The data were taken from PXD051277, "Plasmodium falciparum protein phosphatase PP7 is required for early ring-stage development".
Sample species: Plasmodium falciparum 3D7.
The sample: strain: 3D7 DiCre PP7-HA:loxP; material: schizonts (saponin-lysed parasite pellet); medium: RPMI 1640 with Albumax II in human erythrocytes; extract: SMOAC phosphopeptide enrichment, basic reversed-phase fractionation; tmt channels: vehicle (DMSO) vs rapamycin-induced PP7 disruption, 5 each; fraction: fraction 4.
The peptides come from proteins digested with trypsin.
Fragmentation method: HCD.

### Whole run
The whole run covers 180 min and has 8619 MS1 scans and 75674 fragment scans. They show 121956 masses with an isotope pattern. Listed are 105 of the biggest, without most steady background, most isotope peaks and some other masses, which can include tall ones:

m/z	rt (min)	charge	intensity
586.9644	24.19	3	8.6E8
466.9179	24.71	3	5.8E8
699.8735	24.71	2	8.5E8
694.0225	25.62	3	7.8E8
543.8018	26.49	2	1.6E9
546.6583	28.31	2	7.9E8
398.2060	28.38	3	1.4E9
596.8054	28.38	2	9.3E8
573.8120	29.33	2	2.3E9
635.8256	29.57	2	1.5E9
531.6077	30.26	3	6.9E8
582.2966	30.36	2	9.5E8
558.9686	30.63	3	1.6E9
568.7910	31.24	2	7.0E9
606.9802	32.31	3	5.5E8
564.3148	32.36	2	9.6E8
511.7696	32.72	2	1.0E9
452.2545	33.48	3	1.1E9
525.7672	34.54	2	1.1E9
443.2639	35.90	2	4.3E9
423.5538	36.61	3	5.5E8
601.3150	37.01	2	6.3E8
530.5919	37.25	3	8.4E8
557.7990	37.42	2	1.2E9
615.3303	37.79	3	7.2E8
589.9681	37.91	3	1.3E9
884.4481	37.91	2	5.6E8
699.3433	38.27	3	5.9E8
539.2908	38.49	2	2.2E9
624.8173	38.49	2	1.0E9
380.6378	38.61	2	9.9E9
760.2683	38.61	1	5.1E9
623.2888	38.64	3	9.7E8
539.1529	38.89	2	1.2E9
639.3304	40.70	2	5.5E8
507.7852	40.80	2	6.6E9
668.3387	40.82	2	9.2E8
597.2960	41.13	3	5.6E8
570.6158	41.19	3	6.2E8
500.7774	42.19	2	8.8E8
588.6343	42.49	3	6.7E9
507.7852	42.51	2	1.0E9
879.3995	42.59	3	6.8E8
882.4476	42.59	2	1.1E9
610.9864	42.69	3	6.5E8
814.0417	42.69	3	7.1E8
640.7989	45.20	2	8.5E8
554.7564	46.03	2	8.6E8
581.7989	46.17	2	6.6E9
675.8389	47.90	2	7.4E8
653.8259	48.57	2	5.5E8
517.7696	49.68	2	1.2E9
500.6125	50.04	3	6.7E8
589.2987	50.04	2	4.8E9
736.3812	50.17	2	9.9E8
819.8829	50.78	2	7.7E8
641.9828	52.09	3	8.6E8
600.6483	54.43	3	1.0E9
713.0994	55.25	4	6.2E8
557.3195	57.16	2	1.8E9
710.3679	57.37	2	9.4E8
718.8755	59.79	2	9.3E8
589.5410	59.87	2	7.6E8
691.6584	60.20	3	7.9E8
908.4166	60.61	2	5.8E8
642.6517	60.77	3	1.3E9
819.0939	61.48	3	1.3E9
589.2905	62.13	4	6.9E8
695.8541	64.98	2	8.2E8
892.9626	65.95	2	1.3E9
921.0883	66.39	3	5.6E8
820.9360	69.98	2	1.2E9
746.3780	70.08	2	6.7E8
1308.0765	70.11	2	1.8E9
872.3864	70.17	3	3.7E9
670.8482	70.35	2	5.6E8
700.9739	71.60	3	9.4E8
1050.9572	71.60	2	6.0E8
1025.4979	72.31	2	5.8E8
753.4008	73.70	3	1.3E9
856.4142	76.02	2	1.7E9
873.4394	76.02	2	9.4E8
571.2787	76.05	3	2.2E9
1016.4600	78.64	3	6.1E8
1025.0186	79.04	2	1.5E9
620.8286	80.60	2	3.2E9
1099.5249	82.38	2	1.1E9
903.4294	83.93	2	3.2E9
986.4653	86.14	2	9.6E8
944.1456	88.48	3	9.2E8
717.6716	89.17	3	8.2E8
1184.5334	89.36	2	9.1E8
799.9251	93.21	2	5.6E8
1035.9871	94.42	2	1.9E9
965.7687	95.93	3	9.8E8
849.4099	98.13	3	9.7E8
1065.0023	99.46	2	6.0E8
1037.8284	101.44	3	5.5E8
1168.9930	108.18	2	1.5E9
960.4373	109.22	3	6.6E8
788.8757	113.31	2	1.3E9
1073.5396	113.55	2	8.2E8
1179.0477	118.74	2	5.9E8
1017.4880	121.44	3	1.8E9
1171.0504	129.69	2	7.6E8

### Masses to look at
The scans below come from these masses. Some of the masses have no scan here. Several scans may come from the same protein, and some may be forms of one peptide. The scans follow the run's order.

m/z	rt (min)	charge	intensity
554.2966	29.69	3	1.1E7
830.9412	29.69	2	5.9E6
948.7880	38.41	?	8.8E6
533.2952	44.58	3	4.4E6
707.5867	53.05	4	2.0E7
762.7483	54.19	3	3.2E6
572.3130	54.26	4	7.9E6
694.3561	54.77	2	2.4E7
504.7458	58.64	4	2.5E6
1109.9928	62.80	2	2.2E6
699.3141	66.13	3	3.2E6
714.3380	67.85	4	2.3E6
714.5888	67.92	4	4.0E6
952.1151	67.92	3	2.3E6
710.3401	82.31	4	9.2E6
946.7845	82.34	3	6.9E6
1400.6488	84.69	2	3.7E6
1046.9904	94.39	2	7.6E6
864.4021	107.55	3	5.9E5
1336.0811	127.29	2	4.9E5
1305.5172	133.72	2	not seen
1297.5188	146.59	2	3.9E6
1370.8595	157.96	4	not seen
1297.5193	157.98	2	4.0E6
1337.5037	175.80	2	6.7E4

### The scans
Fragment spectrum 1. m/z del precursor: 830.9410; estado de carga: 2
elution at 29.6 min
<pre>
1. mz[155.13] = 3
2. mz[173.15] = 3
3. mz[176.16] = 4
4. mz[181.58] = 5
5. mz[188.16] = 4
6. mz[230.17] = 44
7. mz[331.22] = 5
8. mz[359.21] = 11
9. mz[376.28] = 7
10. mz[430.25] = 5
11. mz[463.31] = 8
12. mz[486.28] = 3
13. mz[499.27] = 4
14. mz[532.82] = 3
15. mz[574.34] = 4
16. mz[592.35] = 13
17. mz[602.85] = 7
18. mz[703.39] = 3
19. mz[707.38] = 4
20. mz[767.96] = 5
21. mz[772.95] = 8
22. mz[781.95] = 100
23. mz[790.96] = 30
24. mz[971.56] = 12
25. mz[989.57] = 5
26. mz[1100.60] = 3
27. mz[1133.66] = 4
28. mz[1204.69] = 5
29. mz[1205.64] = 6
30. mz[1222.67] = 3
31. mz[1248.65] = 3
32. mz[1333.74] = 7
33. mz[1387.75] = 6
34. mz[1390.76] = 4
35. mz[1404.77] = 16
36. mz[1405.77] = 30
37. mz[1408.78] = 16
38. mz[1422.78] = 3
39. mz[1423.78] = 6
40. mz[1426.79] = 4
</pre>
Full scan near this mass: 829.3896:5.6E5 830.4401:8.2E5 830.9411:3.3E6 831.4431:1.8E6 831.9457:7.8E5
ID: [TMT6plex]-EAS[Phospho]K[TMT6plex]DESK[TMT6plex]
P(correct): 0.99
From: STEEP1 domain-containing protein (PF3D7_1247200, Q8I4W0)
Interpreted peaks:
  781.95 precursor-H3PO4 2+
  230.17 whole tag
  592.35 y3
  971.56 b5-H3PO4
  359.21 b1
  463.31 y2
  602.85 y7-H3PO4 2+
  376.28 y1
  331.22 a1
  1204.69 y7-H3PO4
  430.25 b2
  499.27 b3-H3PO4
  574.34 y3-H2O
  1133.66 y6-H3PO4
  707.38 y4
  1100.60 b6-H3PO4
  486.28 b5-H3PO4 2+
  532.82 y5 2+

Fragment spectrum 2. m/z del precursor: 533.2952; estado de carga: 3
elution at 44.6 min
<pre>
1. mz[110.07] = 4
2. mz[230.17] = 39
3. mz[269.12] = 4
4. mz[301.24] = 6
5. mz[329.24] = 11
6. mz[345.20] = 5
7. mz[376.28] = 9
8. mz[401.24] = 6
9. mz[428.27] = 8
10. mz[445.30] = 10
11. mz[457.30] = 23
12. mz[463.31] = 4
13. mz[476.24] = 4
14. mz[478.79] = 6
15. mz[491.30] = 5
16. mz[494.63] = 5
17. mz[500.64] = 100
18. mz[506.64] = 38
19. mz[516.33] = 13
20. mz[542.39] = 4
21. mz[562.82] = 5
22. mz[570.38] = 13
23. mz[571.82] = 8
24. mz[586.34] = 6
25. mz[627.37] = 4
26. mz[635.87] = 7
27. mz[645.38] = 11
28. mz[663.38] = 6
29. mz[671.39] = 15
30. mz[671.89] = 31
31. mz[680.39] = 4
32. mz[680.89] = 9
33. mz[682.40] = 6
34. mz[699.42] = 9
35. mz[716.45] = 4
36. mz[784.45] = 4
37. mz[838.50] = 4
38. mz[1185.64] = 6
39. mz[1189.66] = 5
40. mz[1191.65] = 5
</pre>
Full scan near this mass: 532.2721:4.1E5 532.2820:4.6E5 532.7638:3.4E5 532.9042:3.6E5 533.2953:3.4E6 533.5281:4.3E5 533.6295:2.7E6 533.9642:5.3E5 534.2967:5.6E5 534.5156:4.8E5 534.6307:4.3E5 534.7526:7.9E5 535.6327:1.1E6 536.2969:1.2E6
ID: [TMT6plex]-VQIEREAS[Phospho]K[TMT6plex]
P(correct): 0.99
From: STEEP1 domain-containing protein (PF3D7_1247200, Q8I4W0)
Interpreted peaks:
  500.64 precursor-H3PO4 3+
  230.17 whole tag
  457.30 b2
  516.33 y3-H3PO4
  570.38 b3
  329.24 b1
  645.38 y4-H3PO4
  445.30 y2-H3PO4
  376.28 y1
  699.42 b4
  428.27 b5 2+
  401.24 y5-H3PO4 2+
  586.34 y8-H3PO4 2+
  682.40 b4-NH3
  301.24 a1
  562.82 b8-H3PO4 2+
  838.50 b5-NH3
  542.39 a3

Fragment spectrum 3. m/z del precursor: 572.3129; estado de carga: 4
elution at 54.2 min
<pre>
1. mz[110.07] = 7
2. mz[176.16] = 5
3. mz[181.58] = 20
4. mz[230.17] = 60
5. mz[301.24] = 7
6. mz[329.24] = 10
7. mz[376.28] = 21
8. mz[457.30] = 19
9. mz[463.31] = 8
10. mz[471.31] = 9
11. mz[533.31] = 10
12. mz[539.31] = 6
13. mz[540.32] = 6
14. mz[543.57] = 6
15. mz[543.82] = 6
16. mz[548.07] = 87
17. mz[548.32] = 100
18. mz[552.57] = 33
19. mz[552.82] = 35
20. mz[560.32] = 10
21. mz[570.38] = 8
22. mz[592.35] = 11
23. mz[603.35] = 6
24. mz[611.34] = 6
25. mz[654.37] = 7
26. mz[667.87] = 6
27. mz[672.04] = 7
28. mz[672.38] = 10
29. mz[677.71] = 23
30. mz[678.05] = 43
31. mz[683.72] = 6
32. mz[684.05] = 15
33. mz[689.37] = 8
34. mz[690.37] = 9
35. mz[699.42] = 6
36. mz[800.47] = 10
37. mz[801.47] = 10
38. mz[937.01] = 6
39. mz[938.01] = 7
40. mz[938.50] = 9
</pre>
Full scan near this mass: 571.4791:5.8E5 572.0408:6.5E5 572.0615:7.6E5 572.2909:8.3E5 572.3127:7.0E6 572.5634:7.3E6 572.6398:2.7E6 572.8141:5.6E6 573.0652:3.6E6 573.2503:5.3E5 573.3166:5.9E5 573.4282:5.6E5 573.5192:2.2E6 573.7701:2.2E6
Against scan 1, the neutral mass is about 625.36 Da heavier. The peaks in common include scan 1's y1, y2 and y3.
ID: [TMT6plex]-VQIEREAS[Phospho]K[TMT6plex]DESK[TMT6plex]
P(correct): 0.90
From: STEEP1 domain-containing protein (PF3D7_1247200, Q8I4W0)
Interpreted peaks:
  230.17 whole tag
  376.28 y1
  457.30 b2
  592.35 y3
  329.24 b1
  689.37 y4-H2O
  463.31 y2
  570.38 b3
  301.24 a1
  699.42 b4

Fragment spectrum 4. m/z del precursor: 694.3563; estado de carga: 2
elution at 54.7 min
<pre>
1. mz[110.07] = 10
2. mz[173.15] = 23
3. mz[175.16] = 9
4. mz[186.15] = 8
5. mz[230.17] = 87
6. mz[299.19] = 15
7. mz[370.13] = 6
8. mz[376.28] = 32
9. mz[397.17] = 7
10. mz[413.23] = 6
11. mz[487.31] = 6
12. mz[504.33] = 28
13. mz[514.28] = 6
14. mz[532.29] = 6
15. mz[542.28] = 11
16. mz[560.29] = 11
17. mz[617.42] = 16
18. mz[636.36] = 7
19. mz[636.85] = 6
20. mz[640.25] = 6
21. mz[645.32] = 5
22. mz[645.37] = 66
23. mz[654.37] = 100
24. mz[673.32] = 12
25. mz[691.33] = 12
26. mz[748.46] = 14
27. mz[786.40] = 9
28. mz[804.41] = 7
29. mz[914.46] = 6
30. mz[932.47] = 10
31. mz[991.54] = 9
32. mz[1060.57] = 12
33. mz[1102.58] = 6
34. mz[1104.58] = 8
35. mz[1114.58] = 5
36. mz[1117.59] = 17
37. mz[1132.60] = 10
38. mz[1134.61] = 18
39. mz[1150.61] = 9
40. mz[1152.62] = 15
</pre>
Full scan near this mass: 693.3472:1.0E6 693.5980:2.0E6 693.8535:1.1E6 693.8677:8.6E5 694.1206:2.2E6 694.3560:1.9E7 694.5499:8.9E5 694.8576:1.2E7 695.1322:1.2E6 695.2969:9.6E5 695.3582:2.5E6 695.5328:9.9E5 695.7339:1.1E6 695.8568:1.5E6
ID: [TMT6plex]-S[Phospho]NEMIQK[TMT6plex]
P(correct): 0.99
From: Mediator of RNA polymerase II transcription subunit 14 (PF3D7_0709300, Q8IBZ6)
Interpreted peaks:
  230.17 whole tag
  645.37 precursor-H3PO4 2+
  376.28 y1
  504.33 y2
  617.42 y3
  748.46 y4
  673.32 b4-H3PO4
  542.28 b3-H3PO4
  786.40 b5-H3PO4
  991.54 y6
  397.17 b1
  413.23 b2-H3PO4
  487.31 y2-NH3
  640.25 b3
  914.46 b6-H3PO4

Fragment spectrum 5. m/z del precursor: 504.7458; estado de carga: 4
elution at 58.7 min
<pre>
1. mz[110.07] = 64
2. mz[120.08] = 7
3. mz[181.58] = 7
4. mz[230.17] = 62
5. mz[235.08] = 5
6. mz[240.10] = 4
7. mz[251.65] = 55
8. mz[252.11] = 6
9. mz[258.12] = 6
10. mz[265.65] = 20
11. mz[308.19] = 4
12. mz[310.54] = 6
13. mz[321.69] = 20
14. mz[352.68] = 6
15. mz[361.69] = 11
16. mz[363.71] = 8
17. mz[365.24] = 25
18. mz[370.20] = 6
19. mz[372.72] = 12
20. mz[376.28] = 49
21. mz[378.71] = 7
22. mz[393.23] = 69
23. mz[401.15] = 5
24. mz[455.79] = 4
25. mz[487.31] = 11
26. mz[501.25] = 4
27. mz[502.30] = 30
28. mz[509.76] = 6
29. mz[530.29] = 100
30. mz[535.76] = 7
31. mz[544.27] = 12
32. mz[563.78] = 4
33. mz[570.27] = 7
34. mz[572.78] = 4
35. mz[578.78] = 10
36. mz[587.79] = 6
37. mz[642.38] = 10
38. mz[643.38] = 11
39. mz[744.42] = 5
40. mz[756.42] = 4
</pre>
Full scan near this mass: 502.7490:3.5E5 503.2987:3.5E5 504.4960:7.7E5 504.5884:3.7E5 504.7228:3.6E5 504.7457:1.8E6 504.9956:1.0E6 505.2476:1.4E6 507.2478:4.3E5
ID: [TMT6plex]-YHLTSS[Phospho]FDNHEK[TMT6plex]
P(correct): 0.80
Alternative assignments: [TMT6plex]-YHLTS[Phospho]SFDNHEK[TMT6plex] (confidence 0.20)
Too few site-determining ions to place the modification firmly.
From: Peptidyl-prolyl cis-trans isomerase (PF3D7_0803000, Q8IAN0)
Interpreted peaks under the best match:
  530.29 b2
  393.23 b1
  110.07 imm(H)
  230.17 whole tag
  376.28 y1
  502.30 a2
  365.24 a1
  321.69 y3 2+
  265.65 b2 2+
  544.27 y7-H3PO4 2+
  372.72 b4 2+
  487.31 y2-H2O
  643.38 b3
  642.38 y3
  363.71 b4-H2O 2+
  378.71 y4 2+
  120.08 imm(F)
  370.20 y4-NH3 2+
  252.11 int. NH
  509.76 y6 2+
  587.79 y8-H3PO4 2+
  744.42 b4
  756.42 y4
  501.25 y6-NH3 2+

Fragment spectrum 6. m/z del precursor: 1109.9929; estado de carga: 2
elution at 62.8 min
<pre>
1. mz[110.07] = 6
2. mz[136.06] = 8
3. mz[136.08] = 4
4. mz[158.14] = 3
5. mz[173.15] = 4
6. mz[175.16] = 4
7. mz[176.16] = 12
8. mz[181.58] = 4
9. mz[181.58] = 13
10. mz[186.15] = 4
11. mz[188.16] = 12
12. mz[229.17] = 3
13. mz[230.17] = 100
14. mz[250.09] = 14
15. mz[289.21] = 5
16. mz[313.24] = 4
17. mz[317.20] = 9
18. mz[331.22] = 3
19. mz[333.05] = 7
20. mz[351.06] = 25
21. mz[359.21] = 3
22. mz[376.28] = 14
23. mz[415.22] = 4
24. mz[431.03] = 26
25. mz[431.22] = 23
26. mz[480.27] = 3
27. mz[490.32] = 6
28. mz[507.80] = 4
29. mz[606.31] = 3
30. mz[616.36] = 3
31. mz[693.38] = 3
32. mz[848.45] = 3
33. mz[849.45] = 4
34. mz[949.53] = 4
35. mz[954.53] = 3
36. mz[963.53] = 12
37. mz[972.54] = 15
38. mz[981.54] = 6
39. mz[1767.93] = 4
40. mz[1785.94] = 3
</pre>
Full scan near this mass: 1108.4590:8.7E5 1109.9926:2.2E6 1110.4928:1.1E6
ID: [TMT6plex]-SYGS[Phospho]NK[TMT6plex]S[Phospho]YGS[Phospho]NK[TMT6plex]
P(correct): 0.35
Alternative assignments: [TMT6plex]-SYGS[Phospho]NK[TMT6plex]SY[Phospho]GS[Phospho]NK[TMT6plex] (confidence 0.30); [TMT6plex]-SYGSNK[TMT6plex]S[Phospho]Y[Phospho]GS[Phospho]NK[TMT6plex] (confidence 0.10); [TMT6plex]-SYGS[Phospho]NK[TMT6plex]S[Phospho]Y[Phospho]GSNK[TMT6plex] (confidence 0.10)
Too few site-determining ions to place the modification firmly.
From: Mediator of RNA polymerase II transcription subunit 14 (PF3D7_0709300, Q8IBZ6)
Interpreted peaks under the best match:
  230.17 whole tag
  376.28 y1
  317.20 b1
  490.32 y2
  289.21 a1
  136.08 imm(Y)
  616.36 y4-H3PO4
  480.27 b2
  606.31 b4-H3PO4

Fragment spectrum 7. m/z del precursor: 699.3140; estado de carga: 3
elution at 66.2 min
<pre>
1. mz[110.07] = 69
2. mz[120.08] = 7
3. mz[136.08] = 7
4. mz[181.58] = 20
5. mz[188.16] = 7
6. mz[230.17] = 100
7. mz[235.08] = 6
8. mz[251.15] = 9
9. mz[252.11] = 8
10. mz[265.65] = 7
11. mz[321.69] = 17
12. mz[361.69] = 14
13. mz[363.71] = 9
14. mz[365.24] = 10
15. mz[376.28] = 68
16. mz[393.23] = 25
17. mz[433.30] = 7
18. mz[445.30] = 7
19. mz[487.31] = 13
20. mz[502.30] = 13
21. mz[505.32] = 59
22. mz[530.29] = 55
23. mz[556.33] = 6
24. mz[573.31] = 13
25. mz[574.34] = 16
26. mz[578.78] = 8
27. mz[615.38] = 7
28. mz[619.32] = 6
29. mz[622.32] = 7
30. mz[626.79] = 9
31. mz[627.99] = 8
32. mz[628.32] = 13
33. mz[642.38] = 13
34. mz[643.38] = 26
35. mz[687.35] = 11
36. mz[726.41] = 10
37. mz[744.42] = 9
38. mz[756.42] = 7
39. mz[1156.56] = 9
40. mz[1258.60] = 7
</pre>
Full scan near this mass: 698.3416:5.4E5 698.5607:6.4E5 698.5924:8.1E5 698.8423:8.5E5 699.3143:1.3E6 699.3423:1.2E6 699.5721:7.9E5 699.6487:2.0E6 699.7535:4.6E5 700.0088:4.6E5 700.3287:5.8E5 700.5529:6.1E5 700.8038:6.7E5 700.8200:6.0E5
ID: [TMT6plex]-YHLTS[Phospho]S[Phospho]FDNHEK[TMT6plex]
P(correct): 0.60
Alternative assignments: [TMT6plex]-YHLT[Phospho]SS[Phospho]FDNHEK[TMT6plex] (confidence 0.20); [TMT6plex]-YHLT[Phospho]S[Phospho]SFDNHEK[TMT6plex] (confidence 0.20)
Too few site-determining ions to place the modification firmly.
From: Peptidyl-prolyl cis-trans isomerase (PF3D7_0803000, Q8IAN0)
Interpreted peaks under the best match:
  230.17 whole tag
  110.07 imm(H)
  376.28 y1
  505.32 y2
  530.29 b2
  643.38 b3
  393.23 b1
  321.69 y3 2+
  642.38 y3
  487.31 y2-H2O
  502.30 a2
  365.24 a1
  726.41 b4-H2O
  744.42 b4
  251.15 int. HL
  363.71 b4-H2O 2+
  252.11 int. NH
  136.08 imm(Y)
  120.08 imm(F)
  265.65 b2 2+
  756.42 y4
  615.38 a3

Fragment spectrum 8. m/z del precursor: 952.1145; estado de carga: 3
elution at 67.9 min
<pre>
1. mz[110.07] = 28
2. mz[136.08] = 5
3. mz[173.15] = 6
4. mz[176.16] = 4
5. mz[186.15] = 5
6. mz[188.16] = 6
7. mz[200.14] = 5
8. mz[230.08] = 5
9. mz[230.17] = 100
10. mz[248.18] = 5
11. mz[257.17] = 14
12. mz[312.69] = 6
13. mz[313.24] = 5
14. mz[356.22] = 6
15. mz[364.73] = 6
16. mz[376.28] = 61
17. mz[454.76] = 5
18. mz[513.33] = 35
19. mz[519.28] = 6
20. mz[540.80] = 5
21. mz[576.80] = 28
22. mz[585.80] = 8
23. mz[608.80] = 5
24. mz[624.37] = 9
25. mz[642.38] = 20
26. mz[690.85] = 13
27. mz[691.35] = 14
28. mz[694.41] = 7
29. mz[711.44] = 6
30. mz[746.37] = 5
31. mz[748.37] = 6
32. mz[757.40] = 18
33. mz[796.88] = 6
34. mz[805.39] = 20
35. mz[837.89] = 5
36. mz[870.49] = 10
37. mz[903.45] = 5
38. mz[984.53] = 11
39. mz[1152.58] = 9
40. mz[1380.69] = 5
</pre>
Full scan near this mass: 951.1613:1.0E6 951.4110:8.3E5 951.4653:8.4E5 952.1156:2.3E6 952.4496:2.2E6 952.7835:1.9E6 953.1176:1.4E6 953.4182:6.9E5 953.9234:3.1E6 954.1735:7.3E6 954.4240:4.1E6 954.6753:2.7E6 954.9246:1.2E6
ID: [TMT6plex]-M[Oxidation]RLEQS[Phospho]EDLDNDVNLDEHK[TMT6plex]
P(correct): 0.90
From: Uncharacterized protein (PF3D7_1453200, Q8IKU5)
Interpreted peaks:
  230.17 whole tag
  376.28 y1
  513.33 y2
  110.07 imm(H)
  642.38 y3
  757.40 y4
  257.17 y2 2+
  984.53 y6
  870.49 y5
  624.37 y3-H2O
  711.44 b4-CH4SO
  312.69 y3-H2O 2+
  230.08 int. DN
  608.80 b8-H3PO4 2+

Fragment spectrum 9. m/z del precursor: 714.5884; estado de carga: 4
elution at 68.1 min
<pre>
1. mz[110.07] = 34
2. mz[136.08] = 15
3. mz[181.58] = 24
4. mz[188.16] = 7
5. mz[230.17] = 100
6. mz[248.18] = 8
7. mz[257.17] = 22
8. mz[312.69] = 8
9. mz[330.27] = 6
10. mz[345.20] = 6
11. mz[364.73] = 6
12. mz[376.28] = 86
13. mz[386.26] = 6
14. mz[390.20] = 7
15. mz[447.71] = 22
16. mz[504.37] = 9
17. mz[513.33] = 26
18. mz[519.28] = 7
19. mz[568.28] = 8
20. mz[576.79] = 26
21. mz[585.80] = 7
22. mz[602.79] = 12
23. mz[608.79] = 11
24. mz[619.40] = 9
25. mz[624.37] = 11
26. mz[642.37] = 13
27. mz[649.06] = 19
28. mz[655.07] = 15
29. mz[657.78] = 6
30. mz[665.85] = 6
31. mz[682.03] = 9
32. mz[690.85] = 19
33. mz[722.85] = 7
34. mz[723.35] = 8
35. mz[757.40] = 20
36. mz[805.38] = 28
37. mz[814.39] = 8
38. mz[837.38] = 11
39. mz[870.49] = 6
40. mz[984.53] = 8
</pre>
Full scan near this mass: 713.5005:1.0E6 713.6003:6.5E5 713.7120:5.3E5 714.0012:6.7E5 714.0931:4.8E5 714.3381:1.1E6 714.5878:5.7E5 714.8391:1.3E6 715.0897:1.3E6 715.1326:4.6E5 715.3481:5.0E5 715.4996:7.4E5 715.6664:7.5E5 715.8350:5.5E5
ID: [TMT6plex]-M[Oxidation]RLEQS[Phospho]EDLDNDVNLDEHK[TMT6plex] selected as M+1
P(correct): 0.99
From: Uncharacterized protein (PF3D7_1453200, Q8IKU5)
Interpreted peaks:
  230.17 whole tag
  376.28 y1
  110.07 imm(H)
  513.33 y2
  257.17 y2 2+
  757.40 y4
  642.37 y3
  837.38 b12-H3PO4 2+
  608.79 b8-H3PO4 2+
  624.37 y3-H2O
  984.53 y6
  312.69 y3-H2O 2+
  723.35 b10-H3PO4 2+ isotope
  722.85 b10-H3PO4 2+
  870.49 y5
  657.78 b8 2+

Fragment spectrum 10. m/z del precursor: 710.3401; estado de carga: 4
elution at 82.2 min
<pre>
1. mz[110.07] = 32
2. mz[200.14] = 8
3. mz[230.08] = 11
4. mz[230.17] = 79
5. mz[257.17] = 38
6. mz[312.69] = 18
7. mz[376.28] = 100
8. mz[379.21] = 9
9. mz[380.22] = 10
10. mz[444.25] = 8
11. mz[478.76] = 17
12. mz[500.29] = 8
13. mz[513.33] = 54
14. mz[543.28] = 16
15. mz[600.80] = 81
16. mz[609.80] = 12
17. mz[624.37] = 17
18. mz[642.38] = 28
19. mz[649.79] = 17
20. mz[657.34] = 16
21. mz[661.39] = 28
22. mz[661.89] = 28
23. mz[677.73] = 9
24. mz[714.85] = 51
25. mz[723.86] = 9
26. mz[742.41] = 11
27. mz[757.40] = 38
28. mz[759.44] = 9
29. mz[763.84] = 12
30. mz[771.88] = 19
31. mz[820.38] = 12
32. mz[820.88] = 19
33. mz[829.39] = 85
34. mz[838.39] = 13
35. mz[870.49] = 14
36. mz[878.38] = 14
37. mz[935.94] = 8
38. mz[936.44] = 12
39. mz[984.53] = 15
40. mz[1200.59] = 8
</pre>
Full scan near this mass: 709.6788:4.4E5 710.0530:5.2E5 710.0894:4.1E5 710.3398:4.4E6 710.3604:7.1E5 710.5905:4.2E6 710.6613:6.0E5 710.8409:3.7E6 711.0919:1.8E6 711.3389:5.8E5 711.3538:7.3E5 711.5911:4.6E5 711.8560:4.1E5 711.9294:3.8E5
Compared with scan 8, the neutral mass is about 15.99 Da lighter. The peaks in common include scan 8's y1, y2, y2 2+, y3, y4, y5 and y6.
ID: [TMT6plex]-MRLEQS[Phospho]EDLDNDVNLDEHK[TMT6plex]
P(correct): 0.99
From: Uncharacterized protein (PF3D7_1453200, Q8IKU5)
Interpreted peaks:
  376.28 y1
  829.39 b12-H3PO4 2+
  600.80 b8-H3PO4 2+
  230.17 whole tag
  513.33 y2
  714.85 b10-H3PO4 2+
  757.40 y4
  257.17 y2 2+
  110.07 imm(H)
  642.38 y3
  771.88 b11-H3PO4 2+
  312.69 y3-H2O 2+
  624.37 y3-H2O
  478.76 b6-H3PO4 2+
  649.79 b8 2+
  657.34 b9-H3PO4 2+
  543.28 b7-H3PO4 2+
  984.53 y6
  878.38 b12 2+
  870.49 y5
  936.44 b14-H3PO4 2+ isotope
  763.84 b10 2+
  230.08 int. DN
  742.41 b4-NH3
  380.22 b4 2+
  759.44 b4
  379.21 y4 2+
  1200.59 b8-H3PO4
  935.94 b14-H3PO4 2+
  500.29 b2-NH3
  444.25 b5 2+

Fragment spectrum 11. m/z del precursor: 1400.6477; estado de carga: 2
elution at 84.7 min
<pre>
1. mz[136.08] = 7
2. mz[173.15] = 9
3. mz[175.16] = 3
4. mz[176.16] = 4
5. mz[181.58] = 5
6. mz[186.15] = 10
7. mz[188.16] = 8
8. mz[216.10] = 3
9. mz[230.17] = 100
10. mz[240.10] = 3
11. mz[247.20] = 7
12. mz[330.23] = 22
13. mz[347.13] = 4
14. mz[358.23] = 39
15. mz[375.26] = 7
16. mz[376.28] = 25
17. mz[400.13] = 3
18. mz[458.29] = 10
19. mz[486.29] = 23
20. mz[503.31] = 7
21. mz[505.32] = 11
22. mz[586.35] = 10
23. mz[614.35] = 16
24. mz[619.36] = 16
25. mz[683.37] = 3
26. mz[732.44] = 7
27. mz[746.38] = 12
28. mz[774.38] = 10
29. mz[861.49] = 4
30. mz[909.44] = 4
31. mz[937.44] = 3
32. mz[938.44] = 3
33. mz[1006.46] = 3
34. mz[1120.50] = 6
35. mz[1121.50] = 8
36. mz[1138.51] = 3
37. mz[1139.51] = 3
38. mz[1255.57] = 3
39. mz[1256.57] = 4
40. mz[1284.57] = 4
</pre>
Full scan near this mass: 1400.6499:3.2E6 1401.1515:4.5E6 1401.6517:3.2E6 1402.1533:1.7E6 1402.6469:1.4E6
ID: [TMT6plex]-QQQC[Carbamidomethyl]YSNYITS[Phospho]QEEINEK[TMT6plex]
P(correct): 0.40
Alternative assignments: [TMT6plex]-QQQC[Carbamidomethyl]YSNYIT[Phospho]SQEEINEK[TMT6plex] (confidence 0.30); [TMT6plex]-QQQC[Carbamidomethyl]YSNY[Phospho]ITSQEEINEK[TMT6plex] (confidence 0.30)
Too few site-determining ions to place the modification firmly.
From: Mediator of RNA polymerase II transcription subunit 14 (PF3D7_0709300, Q8IBZ6)
Interpreted peaks under the best match:
  230.17 whole tag
  358.23 b1
  376.28 y1
  486.29 b2
  330.23 a1
  619.36 y3
  614.35 b3
  746.38 a4
  505.32 y2
  586.35 a3
  774.38 b4
  458.29 a2
  1121.50 b7-H2O isotope
  136.08 imm(Y)
  732.44 y4
  1120.50 b7-H2O
  909.44 a5
  861.49 y5
  1139.51 b7 isotope
  938.44 b5 isotope
  1138.51 b7
  937.44 b5
  1006.46 b6-H2O

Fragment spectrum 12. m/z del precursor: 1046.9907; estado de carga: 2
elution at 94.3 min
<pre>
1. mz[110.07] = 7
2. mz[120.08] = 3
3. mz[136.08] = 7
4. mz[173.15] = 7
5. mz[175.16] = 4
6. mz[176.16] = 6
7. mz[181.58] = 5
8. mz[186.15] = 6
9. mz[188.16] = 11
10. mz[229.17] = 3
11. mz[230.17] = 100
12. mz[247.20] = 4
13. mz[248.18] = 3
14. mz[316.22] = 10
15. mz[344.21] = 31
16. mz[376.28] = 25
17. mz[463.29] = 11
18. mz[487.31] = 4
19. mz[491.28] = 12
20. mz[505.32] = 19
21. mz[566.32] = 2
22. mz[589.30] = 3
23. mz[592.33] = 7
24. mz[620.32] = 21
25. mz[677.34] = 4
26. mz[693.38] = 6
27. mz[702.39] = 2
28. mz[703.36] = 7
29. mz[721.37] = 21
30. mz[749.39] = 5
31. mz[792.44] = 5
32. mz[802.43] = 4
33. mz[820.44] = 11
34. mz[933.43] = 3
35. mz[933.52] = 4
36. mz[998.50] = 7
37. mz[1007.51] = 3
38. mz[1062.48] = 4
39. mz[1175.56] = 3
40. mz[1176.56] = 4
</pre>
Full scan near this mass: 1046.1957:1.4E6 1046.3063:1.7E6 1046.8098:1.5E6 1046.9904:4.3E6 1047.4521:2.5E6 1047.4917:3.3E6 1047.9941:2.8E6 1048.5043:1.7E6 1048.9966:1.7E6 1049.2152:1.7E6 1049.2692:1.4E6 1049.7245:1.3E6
ID: [TMT6plex]-NFETVIES[Phospho]DEDEK[TMT6plex]
P(correct): 0.99
From: Uncharacterized protein (PF3D7_1453200, Q8IKU5)
Interpreted peaks:
  230.17 whole tag
  344.21 b1
  376.28 y1
  721.37 b4
  620.32 b3
  505.32 y2
  491.28 b2
  463.29 a2
  820.44 b5
  316.22 a1
  703.36 b4-H2O
  592.33 a3
  693.38 a4
  792.44 a5
  749.39 y4
  1062.48 y7-H3PO4
  802.43 b5-H2O
  933.52 b6
  1176.56 y8-H3PO4 isotope
  487.31 y2-H2O
  1175.56 y8-H3PO4
  933.43 y6-H3PO4
  120.08 imm(F)

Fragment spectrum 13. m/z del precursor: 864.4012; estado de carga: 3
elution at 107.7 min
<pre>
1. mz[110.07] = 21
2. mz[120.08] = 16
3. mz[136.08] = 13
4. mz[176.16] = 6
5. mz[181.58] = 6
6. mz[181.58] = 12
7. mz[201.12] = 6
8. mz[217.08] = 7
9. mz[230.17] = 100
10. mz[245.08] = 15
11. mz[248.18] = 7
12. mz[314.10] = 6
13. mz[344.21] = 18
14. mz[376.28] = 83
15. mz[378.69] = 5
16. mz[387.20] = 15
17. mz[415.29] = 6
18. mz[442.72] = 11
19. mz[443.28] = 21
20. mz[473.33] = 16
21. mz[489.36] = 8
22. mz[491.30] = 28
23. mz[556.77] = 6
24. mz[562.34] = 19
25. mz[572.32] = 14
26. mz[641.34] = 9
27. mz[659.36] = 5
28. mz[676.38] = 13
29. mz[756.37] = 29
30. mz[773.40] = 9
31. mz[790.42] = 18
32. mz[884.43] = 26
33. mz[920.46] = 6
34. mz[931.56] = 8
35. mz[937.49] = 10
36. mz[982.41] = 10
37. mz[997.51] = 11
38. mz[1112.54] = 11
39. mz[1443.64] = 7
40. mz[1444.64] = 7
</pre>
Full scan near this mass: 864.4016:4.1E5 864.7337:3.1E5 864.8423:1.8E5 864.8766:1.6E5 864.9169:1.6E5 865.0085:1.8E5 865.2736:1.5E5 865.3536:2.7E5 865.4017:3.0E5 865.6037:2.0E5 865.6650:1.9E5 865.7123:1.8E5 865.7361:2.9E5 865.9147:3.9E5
ID: [TMT6plex]-NVES[Phospho]DQLDESDLFNNADK[TMT6plex]
P(correct): 0.99
From: Uncharacterized protein (PF3D7_1453200, Q8IKU5)
Interpreted peaks:
  230.17 whole tag
  376.28 y1
  756.37 b5-H3PO4
  491.30 y2
  884.43 b6-H3PO4
  443.28 b2
  562.34 y3
  344.21 b1
  790.42 y5
  120.08 imm(F)
  387.20 y5-NH3 2+
  245.08 int. DE
  572.32 b3
  676.38 y4
  1112.54 b8-H3PO4
  997.51 b7-H3PO4
  982.41 b6
  937.49 y6
  773.40 y5-NH3
  641.34 b4-H3PO4
  1444.64 b11-H3PO4 isotope
  1443.64 b11-H3PO4
  217.08 int. ES
  415.29 a2
  920.46 y6-NH3
  659.36 y4-NH3

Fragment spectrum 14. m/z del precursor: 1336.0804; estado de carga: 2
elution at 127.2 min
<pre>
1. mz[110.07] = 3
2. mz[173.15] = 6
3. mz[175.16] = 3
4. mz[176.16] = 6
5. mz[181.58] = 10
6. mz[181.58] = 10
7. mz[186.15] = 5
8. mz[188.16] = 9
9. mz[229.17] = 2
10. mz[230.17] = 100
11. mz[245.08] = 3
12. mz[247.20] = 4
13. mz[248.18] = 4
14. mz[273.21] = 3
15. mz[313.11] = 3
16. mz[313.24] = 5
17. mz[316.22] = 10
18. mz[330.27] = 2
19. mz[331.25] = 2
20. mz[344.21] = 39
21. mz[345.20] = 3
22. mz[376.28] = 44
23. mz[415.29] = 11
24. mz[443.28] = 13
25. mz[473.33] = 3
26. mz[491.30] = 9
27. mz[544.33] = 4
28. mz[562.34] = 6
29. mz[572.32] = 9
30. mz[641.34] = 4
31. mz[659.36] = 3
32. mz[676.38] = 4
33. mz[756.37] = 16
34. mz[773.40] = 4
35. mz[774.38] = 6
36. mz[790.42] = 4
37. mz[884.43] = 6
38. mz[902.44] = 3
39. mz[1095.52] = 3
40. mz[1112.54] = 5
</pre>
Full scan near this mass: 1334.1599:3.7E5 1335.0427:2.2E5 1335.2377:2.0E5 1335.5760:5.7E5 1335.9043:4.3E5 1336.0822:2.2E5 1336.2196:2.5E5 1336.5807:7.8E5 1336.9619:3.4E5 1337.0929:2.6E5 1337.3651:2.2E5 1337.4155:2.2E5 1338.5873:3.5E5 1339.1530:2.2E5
Relative to scan 13, this peptide measures about 79.96 Da heavier. The peaks in common include that scan's b1, b2, b3, y1, y2, y3, y4 and y5.
ID: [TMT6plex]-NVES[Phospho]DQLDES[Phospho]DLFNNADK[TMT6plex]
P(correct): 0.99
From: Uncharacterized protein (PF3D7_1453200, Q8IKU5)
Interpreted peaks:
  230.17 whole tag
  376.28 y1
  344.21 b1
  756.37 b5-H3PO4
  443.28 b2
  415.29 a2
  316.22 a1
  572.32 b3
  491.30 y2
  884.43 b6-H3PO4
  562.34 y3
  1112.54 b8-H3PO4
  544.33 a3
  676.38 y4
  790.42 y5
  773.40 y5-NH3
  641.34 b4-H3PO4
  659.36 y4-NH3
  245.08 int. DE

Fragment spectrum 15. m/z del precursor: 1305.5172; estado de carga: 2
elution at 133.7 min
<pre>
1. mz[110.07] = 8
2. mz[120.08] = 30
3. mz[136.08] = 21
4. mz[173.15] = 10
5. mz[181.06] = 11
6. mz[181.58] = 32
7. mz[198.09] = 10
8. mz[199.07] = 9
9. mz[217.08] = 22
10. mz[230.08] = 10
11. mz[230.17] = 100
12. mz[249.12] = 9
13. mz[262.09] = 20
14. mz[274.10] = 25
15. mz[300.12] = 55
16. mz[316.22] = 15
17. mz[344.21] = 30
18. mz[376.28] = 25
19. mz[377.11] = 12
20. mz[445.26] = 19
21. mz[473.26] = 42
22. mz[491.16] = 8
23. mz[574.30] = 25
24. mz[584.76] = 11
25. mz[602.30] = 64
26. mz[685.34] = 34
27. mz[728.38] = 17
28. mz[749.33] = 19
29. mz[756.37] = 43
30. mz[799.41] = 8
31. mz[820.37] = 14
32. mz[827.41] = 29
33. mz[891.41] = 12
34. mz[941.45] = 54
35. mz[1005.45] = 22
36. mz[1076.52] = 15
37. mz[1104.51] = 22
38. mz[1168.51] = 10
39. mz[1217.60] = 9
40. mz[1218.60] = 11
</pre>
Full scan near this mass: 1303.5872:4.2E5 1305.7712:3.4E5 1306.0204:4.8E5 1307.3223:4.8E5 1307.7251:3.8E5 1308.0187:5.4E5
ID: [TMT6plex]-NEEM[Oxidation]AANYLFENM[Oxidation]NDFTS[Phospho]E
P(correct): 0.85
Alternative assignments: [TMT6plex]-NEEM[Oxidation]AANYLFENM[Oxidation]NDFT[Phospho]SE (confidence 0.10)
Too few site-determining ions to place the modification firmly.
From: UV excision repair protein RAD23 (PF3D7_1011700, Q8IJS8)
Interpreted peaks under the best match:
  230.17 whole tag
  602.30 b3
  941.45 b7-CH4SO
  756.37 b5-CH4SO
  473.26 b2
  685.34 b4-CH4SO
  344.21 b1
  120.08 imm(F)
  827.41 b6-CH4SO
  574.30 a3
  1104.51 b8-CH4SO
  217.08 y2-H3PO4
  1005.45 b7
  136.08 imm(Y)
  445.26 a2
  749.33 b4
  316.22 a1
  820.37 b5
  377.11 int. M[Oxidation]ND
  891.41 b6
  1218.60 b9-CH4SO isotope
  1168.51 b8
  1217.60 b9-CH4SO
  491.16 int. NM[Oxidation]ND

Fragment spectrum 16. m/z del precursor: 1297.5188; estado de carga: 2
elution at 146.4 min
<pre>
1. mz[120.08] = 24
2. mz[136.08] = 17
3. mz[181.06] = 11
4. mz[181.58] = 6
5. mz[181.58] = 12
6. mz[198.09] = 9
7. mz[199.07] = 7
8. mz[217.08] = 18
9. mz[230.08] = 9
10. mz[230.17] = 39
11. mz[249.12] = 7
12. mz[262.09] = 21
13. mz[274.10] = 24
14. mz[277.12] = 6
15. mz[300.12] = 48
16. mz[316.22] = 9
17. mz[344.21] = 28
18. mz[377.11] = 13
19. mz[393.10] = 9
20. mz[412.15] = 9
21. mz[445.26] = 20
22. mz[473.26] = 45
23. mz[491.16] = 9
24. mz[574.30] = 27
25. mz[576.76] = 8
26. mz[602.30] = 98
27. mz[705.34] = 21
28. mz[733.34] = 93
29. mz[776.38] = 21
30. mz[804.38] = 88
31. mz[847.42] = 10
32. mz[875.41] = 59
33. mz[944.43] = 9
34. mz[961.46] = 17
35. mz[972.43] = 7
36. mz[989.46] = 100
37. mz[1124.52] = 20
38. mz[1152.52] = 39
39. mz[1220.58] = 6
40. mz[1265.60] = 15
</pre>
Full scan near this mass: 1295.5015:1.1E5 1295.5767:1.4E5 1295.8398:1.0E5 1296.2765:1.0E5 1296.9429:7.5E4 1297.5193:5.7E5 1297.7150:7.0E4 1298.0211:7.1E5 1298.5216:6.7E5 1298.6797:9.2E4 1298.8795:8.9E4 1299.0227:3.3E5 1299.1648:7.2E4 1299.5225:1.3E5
Compared with scan 15, this peptide measures about 16.00 Da lighter. The peaks in common include scan 15's b1, b2 and b3. Shifted by that mass: scan 15's b4 to 733.34, b5 to 804.38, b6 to 875.41, b7 to 989.46, b8 to 1152.52.
ID: [TMT6plex]-NEEMAANYLFENM[Oxidation]NDFTS[Phospho]E
P(correct): 0.85
Alternative assignments: [TMT6plex]-NEEMAANYLFENM[Oxidation]NDFT[Phospho]SE (confidence 0.15)
Too few site-determining ions to place the modification firmly.
From: UV excision repair protein RAD23 (PF3D7_1011700, Q8IJS8)
Interpreted peaks under the best match:
  989.46 b7
  602.30 b3
  733.34 b4
  804.38 b5
  875.41 b6
  473.26 b2
  1152.52 b8
  230.17 whole tag
  344.21 b1
  574.30 a3
  120.08 imm(F)
  262.09 int. NM[Oxidation]
  776.38 a5
  705.34 a4
  445.26 a2
  1124.52 a8
  217.08 y2-H3PO4
  961.46 a7
  136.08 imm(Y)
  1265.60 b9
  377.11 int. M[Oxidation]ND
  847.42 a6
  230.08 int. ND
  316.22 a1
  491.16 int. NM[Oxidation]ND
  249.12 int. FT
  972.43 b7-NH3
  277.12 int. FE

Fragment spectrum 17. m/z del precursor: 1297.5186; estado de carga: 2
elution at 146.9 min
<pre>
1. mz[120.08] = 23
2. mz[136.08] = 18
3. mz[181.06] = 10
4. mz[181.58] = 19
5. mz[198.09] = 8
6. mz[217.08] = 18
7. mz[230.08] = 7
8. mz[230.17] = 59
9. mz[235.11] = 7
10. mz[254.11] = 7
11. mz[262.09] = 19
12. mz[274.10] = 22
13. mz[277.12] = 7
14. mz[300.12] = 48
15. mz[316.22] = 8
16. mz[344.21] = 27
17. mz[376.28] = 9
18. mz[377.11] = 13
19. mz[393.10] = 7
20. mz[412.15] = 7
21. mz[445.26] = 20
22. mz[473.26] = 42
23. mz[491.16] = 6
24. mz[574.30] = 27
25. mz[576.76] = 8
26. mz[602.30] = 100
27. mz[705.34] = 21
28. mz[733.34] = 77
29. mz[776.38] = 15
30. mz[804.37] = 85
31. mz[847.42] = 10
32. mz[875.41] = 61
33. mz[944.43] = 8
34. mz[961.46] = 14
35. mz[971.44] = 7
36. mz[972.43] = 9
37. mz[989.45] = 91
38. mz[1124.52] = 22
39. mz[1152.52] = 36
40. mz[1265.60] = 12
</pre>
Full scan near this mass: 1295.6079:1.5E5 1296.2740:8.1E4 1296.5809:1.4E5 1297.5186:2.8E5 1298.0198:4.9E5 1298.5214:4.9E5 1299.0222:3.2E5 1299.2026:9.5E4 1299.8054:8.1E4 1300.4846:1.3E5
The same precursor as scan 16. The peaks in common include that scan's b2, b3, b4, b5, b6, b7, b8 and b9.
ID: [TMT6plex]-NEEMAANYLFENM[Oxidation]NDFTS[Phospho]E
P(correct): 0.85
Alternative assignments: [TMT6plex]-NEEMAANYLFENM[Oxidation]NDFT[Phospho]SE (confidence 0.15)
Too few site-determining ions to place the modification firmly.
From: UV excision repair protein RAD23 (PF3D7_1011700, Q8IJS8)
Interpreted peaks under the best match:
  602.30 b3
  989.45 b7
  804.37 b5
  733.34 b4
  875.41 b6
  230.17 whole tag
  473.26 b2
  1152.52 b8
  344.21 b1
  574.30 a3
  120.08 imm(F)
  1124.52 a8
  705.34 a4
  445.26 a2
  262.09 int. NM[Oxidation]
  136.08 imm(Y)
  217.08 y2-H3PO4
  776.38 a5
  961.46 a7
  377.11 int. M[Oxidation]ND
  1265.60 b9
  847.42 a6
  972.43 b7-NH3
  316.22 a1
  277.12 int. FE
  971.44 b7-H2O
  230.08 int. ND
  491.16 int. NM[Oxidation]ND

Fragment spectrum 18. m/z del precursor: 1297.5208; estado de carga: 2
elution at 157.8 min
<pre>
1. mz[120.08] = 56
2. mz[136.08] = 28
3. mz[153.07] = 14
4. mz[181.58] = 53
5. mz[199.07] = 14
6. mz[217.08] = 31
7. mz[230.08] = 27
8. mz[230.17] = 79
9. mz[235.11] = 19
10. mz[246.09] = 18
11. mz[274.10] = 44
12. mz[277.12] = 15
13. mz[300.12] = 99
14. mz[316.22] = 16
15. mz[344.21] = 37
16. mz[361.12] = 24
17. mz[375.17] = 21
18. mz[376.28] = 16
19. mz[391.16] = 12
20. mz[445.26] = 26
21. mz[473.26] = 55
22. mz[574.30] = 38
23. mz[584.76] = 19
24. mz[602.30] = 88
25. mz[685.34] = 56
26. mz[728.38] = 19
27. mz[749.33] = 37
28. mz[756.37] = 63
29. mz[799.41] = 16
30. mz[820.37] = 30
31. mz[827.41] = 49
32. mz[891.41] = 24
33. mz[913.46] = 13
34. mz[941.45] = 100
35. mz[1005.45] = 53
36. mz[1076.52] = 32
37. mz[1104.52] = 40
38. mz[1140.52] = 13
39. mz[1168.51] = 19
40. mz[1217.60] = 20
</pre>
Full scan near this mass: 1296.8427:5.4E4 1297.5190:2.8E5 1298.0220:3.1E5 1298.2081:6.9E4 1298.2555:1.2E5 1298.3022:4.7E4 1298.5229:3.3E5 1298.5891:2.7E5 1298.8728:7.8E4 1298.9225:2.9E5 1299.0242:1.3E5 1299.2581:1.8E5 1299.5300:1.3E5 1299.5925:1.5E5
Same precursor as scan 16, but 11 min later. A modification may sit on another residue here, which would move the fragments between the two sites. Shared peaks include that scan's b1, b2 and b3.
ID: [TMT6plex]-NEEM[Oxidation]AANYLFENMNDFTS[Phospho]E
P(correct): 0.75
Alternative assignments: [TMT6plex]-NEEM[Oxidation]AANYLFENMNDFT[Phospho]SE (confidence 0.20)
Too few site-determining ions to place the modification firmly.
From: UV excision repair protein RAD23 (PF3D7_1011700, Q8IJS8)
Interpreted peaks under the best match:
  941.45 b7-CH4SO
  602.30 b3
  230.17 whole tag
  756.37 b5-CH4SO
  120.08 imm(F)
  685.34 b4-CH4SO
  473.26 b2
  1005.45 b7
  827.41 b6-CH4SO
  1104.52 b8-CH4SO
  574.30 a3
  749.33 b4
  344.21 b1
  217.08 y2-H3PO4
  820.37 b5
  136.08 imm(Y)
  445.26 a2
  891.41 b6
  361.12 int. MND
  1217.60 b9-CH4SO
  1168.51 b8
  316.22 a1
  1140.52 a8
  391.16 int. FEN

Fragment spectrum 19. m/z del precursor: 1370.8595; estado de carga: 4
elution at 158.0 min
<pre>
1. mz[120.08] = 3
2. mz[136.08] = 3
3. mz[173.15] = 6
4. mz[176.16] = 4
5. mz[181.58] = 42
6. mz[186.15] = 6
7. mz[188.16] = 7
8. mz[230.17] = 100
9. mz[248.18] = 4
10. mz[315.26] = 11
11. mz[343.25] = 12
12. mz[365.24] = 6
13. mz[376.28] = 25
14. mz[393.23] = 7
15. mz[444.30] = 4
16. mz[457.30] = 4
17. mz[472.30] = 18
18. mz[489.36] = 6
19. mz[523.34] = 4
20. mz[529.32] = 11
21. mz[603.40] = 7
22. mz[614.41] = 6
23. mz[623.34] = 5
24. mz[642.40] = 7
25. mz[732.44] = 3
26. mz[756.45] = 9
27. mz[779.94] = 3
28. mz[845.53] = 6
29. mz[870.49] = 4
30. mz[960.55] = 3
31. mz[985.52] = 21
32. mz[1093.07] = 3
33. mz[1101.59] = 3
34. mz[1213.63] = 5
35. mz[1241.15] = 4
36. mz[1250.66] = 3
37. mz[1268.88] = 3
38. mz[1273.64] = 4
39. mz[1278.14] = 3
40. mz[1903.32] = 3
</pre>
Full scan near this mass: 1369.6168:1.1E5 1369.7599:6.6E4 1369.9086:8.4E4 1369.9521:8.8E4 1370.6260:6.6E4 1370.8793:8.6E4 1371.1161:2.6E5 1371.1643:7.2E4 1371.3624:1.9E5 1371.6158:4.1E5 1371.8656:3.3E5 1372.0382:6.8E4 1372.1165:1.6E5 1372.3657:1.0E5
ID: [TMT6plex]-LEGLNNDIDEEGS[Phospho]EK[TMT6plex]EDT[Phospho]YVTDS[Phospho]S[Phospho]INFETLNNRDLENLK[TMT6plex]
P(correct): 0.10
Alternative assignments: [TMT6plex]-LEGLNNDIDEEGS[Phospho]EK[TMT6plex]EDTYVT[Phospho]DS[Phospho]S[Phospho]INFETLNNRDLENLK[TMT6plex] (confidence 0.10); [TMT6plex]-LEGLNNDIDEEGS[Phospho]EK[TMT6plex]EDTY[Phospho]VTDS[Phospho]S[Phospho]INFETLNNRDLENLK[TMT6plex] (confidence 0.05); [TMT6plex]-LEGLNNDIDEEGS[Phospho]EK[TMT6plex]EDT[Phospho]YVT[Phospho]DS[Phospho]SINFETLNNRDLENLK[TMT6plex] (confidence 0.05)
Too few site-determining ions to place the modification firmly.
From: Uncharacterized protein (PF3D7_1453200, Q8IKU5), if the peptide is right
Interpreted peaks under the best match:
  230.17 whole tag
  376.28 y1
  985.52 b7
  472.30 b2
  343.25 b1
  315.26 a1
  529.32 b3
  756.45 b5
  642.40 b4
  603.40 y3
  614.41 a4
  845.53 y5
  489.36 y2
  1213.63 b9
  444.30 a2
  870.49 b6
  136.08 imm(Y)
  960.55 y6
  779.94 y11 2+
  120.08 imm(F)
  732.44 y4

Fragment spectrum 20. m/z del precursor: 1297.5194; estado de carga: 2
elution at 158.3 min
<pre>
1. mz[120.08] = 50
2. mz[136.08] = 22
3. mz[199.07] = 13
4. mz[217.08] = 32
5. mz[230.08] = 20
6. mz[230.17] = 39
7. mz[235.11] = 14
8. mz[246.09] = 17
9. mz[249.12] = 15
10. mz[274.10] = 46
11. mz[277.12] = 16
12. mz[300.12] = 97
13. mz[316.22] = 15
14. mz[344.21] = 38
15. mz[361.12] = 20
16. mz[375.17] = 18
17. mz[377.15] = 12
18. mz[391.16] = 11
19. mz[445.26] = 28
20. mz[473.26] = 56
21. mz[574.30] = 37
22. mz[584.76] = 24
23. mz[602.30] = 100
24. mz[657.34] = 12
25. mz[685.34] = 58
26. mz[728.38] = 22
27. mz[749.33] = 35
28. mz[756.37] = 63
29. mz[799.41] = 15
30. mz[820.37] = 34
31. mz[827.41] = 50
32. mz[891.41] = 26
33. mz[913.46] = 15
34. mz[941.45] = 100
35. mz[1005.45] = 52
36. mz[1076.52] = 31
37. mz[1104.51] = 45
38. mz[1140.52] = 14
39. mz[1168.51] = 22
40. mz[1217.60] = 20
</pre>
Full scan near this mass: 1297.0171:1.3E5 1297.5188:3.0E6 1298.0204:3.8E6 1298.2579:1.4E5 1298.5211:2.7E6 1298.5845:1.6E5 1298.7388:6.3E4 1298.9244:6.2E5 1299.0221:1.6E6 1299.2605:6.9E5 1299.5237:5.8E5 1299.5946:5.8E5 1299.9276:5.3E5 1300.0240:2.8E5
Same precursor as scan 16, but 12 min later. A modification may sit on another residue here, which would move the fragments between the two sites. Shared peaks include scan 16's b1, b2 and b3.
ID: [TMT6plex]-NEEM[Oxidation]AANYLFENMNDFTS[Phospho]E
P(correct): 0.75
Alternative assignments: [TMT6plex]-NEEM[Oxidation]AANYLFENMNDFT[Phospho]SE (confidence 0.20)
Too few site-determining ions to place the modification firmly.
From: UV excision repair protein RAD23 (PF3D7_1011700, Q8IJS8)
Interpreted peaks under the best match:
  941.45 b7-CH4SO
  602.30 b3
  756.37 b5-CH4SO
  685.34 b4-CH4SO
  473.26 b2
  1005.45 b7
  827.41 b6-CH4SO
  120.08 imm(F)
  1104.51 b8-CH4SO
  230.17 whole tag
  344.21 b1
  574.30 a3
  749.33 b4
  820.37 b5
  217.08 y2-H3PO4
  445.26 a2
  891.41 b6
  1168.51 b8
  136.08 imm(Y)
  1217.60 b9-CH4SO
  230.08 int. ND
  361.12 int. MND
  246.09 int. NM
  277.12 int. FE
  316.22 a1
  249.12 int. FT
  1140.52 a8
  377.15 int. NDF
  391.16 int. FEN

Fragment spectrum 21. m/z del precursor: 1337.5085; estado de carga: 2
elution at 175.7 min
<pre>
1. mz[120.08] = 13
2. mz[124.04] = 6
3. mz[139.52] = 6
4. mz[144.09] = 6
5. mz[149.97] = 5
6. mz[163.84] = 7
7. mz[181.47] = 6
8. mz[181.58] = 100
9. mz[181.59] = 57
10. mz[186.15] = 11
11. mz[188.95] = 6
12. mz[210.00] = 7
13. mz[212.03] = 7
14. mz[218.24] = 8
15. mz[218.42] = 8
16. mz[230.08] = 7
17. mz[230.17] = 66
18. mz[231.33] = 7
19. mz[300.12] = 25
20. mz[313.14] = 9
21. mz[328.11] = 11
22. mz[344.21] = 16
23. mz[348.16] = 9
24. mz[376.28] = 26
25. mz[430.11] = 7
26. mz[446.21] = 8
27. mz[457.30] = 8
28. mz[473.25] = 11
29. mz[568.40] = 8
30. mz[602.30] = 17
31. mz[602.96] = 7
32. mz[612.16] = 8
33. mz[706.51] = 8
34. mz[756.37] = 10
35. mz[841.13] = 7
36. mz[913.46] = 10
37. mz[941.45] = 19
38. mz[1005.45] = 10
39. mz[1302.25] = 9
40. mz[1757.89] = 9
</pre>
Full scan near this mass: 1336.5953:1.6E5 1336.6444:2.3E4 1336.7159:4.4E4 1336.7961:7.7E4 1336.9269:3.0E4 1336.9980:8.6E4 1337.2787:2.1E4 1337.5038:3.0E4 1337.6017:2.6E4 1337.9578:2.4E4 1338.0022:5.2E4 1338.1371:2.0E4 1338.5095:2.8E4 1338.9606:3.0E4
ID: [TMT6plex]-NEEM[Oxidation]AANY[Phospho]LFENMNDFTS[Phospho]E
P(correct): 0.25
Alternative assignments: [TMT6plex]-NEEM[Oxidation]AANYLFENMNDFT[Phospho]S[Phospho]E (confidence 0.20); [TMT6plex]-NEEM[Oxidation]AANY[Phospho]LFENMNDFT[Phospho]SE (confidence 0.15)
Too few site-determining ions to place the modification firmly.
From: UV excision repair protein RAD23 (PF3D7_1011700, Q8IJS8), if the peptide is right
Interpreted peaks under the best match:
  230.17 whole tag
  941.45 b7-CH4SO
  602.30 b3
  344.21 b1
  120.08 imm(F)
  473.25 b2
  1005.45 b7
  756.37 b5-CH4SO

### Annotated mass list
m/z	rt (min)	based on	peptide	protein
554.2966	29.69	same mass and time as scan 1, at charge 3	[TMT6plex]-EAS[Phospho]K[TMT6plex]DESK[TMT6plex]	STEEP1 domain-containing protein (Q8I4W0)
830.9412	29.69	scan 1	[TMT6plex]-EAS[Phospho]K[TMT6plex]DESK[TMT6plex]	STEEP1 domain-containing protein (Q8I4W0)
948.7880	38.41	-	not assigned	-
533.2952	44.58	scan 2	[TMT6plex]-VQIEREAS[Phospho]K[TMT6plex]	STEEP1 domain-containing protein (Q8I4W0)
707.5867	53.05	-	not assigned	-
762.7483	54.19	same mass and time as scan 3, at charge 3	[TMT6plex]-VQIEREAS[Phospho]K[TMT6plex]DESK[TMT6plex]	STEEP1 domain-containing protein (Q8I4W0)
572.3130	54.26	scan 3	[TMT6plex]-VQIEREAS[Phospho]K[TMT6plex]DESK[TMT6plex]	STEEP1 domain-containing protein (Q8I4W0)
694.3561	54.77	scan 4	[TMT6plex]-S[Phospho]NEMIQK[TMT6plex]	Mediator of RNA polymerase II transcription subunit 14 (Q8IBZ6)
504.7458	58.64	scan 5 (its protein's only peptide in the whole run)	[TMT6plex]-YHLTSS[Phospho]FDNHEK[TMT6plex] (site uncertain)	Peptidyl-prolyl cis-trans isomerase (Q8IAN0) (rests on one peptide)
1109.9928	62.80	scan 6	[TMT6plex]-SYGS[Phospho]NK[TMT6plex]S[Phospho]YGS[Phospho]NK[TMT6plex] (site uncertain)	Mediator of RNA polymerase II transcription subunit 14 (Q8IBZ6)
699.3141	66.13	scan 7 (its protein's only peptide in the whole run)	[TMT6plex]-YHLTS[Phospho]S[Phospho]FDNHEK[TMT6plex] (site uncertain)	Peptidyl-prolyl cis-trans isomerase (Q8IAN0) (rests on one peptide)
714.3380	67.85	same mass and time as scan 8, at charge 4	[TMT6plex]-M[Oxidation]RLEQS[Phospho]EDLDNDVNLDEHK[TMT6plex]	Uncharacterized protein (Q8IKU5)
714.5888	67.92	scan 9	[TMT6plex]-M[Oxidation]RLEQS[Phospho]EDLDNDVNLDEHK[TMT6plex] selected as M+1	Uncharacterized protein (Q8IKU5)
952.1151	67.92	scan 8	[TMT6plex]-M[Oxidation]RLEQS[Phospho]EDLDNDVNLDEHK[TMT6plex]	Uncharacterized protein (Q8IKU5)
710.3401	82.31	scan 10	[TMT6plex]-MRLEQS[Phospho]EDLDNDVNLDEHK[TMT6plex]	Uncharacterized protein (Q8IKU5)
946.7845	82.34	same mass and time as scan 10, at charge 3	[TMT6plex]-MRLEQS[Phospho]EDLDNDVNLDEHK[TMT6plex]	Uncharacterized protein (Q8IKU5)
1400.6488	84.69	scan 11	[TMT6plex]-QQQC[Carbamidomethyl]YSNYITS[Phospho]QEEINEK[TMT6plex] (site uncertain)	Mediator of RNA polymerase II transcription subunit 14 (Q8IBZ6)
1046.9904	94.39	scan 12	[TMT6plex]-NFETVIES[Phospho]DEDEK[TMT6plex]	Uncharacterized protein (Q8IKU5)
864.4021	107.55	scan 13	[TMT6plex]-NVES[Phospho]DQLDESDLFNNADK[TMT6plex]	Uncharacterized protein (Q8IKU5)
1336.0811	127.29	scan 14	[TMT6plex]-NVES[Phospho]DQLDES[Phospho]DLFNNADK[TMT6plex]	Uncharacterized protein (Q8IKU5)
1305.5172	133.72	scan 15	[TMT6plex]-NEEM[Oxidation]AANYLFENM[Oxidation]NDFTS[Phospho]E (site uncertain)	UV excision repair protein RAD23 (Q8IJS8)
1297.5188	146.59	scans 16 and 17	[TMT6plex]-NEEMAANYLFENM[Oxidation]NDFTS[Phospho]E (site uncertain)	UV excision repair protein RAD23 (Q8IJS8)
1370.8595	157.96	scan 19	[TMT6plex]-LEGLNNDIDEEGS[Phospho]EK[TMT6plex]EDT[Phospho]YVTDS[Phospho]S[Phospho]INFETLNNRDLENLK[TMT6plex] (only a guess)	Uncharacterized protein (Q8IKU5), if the peptide is right
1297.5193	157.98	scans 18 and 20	[TMT6plex]-NEEM[Oxidation]AANYLFENMNDFTS[Phospho]E (site uncertain)	UV excision repair protein RAD23 (Q8IJS8)
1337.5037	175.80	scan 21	[TMT6plex]-NEEM[Oxidation]AANY[Phospho]LFENMNDFTS[Phospho]E (only a guess)	UV excision repair protein RAD23 (Q8IJS8), if the peptide is right

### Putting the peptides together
- Scans 1, 2 and 3: 3 peptides of STEEP1 domain-containing protein (PF3D7_1247200, Q8I4W0). These scans cover residues 31-43 of its 174 residues.
- Scans 4, 6 and 11: 3 peptides of Mediator of RNA polymerase II transcription subunit 14 (PF3D7_0709300, Q8IBZ6). These scans cover residues 251-268, 340-351 and 1513-1519 of its 2729 residues.
- Scans 8, 9, 10, 12, 13 and 14: 3 peptides of Uncharacterized protein (PF3D7_1453200, Q8IKU5). These scans cover residues 259-271, 496-514 and 654-671 of its 1495 residues. Scan 19 may belong here too.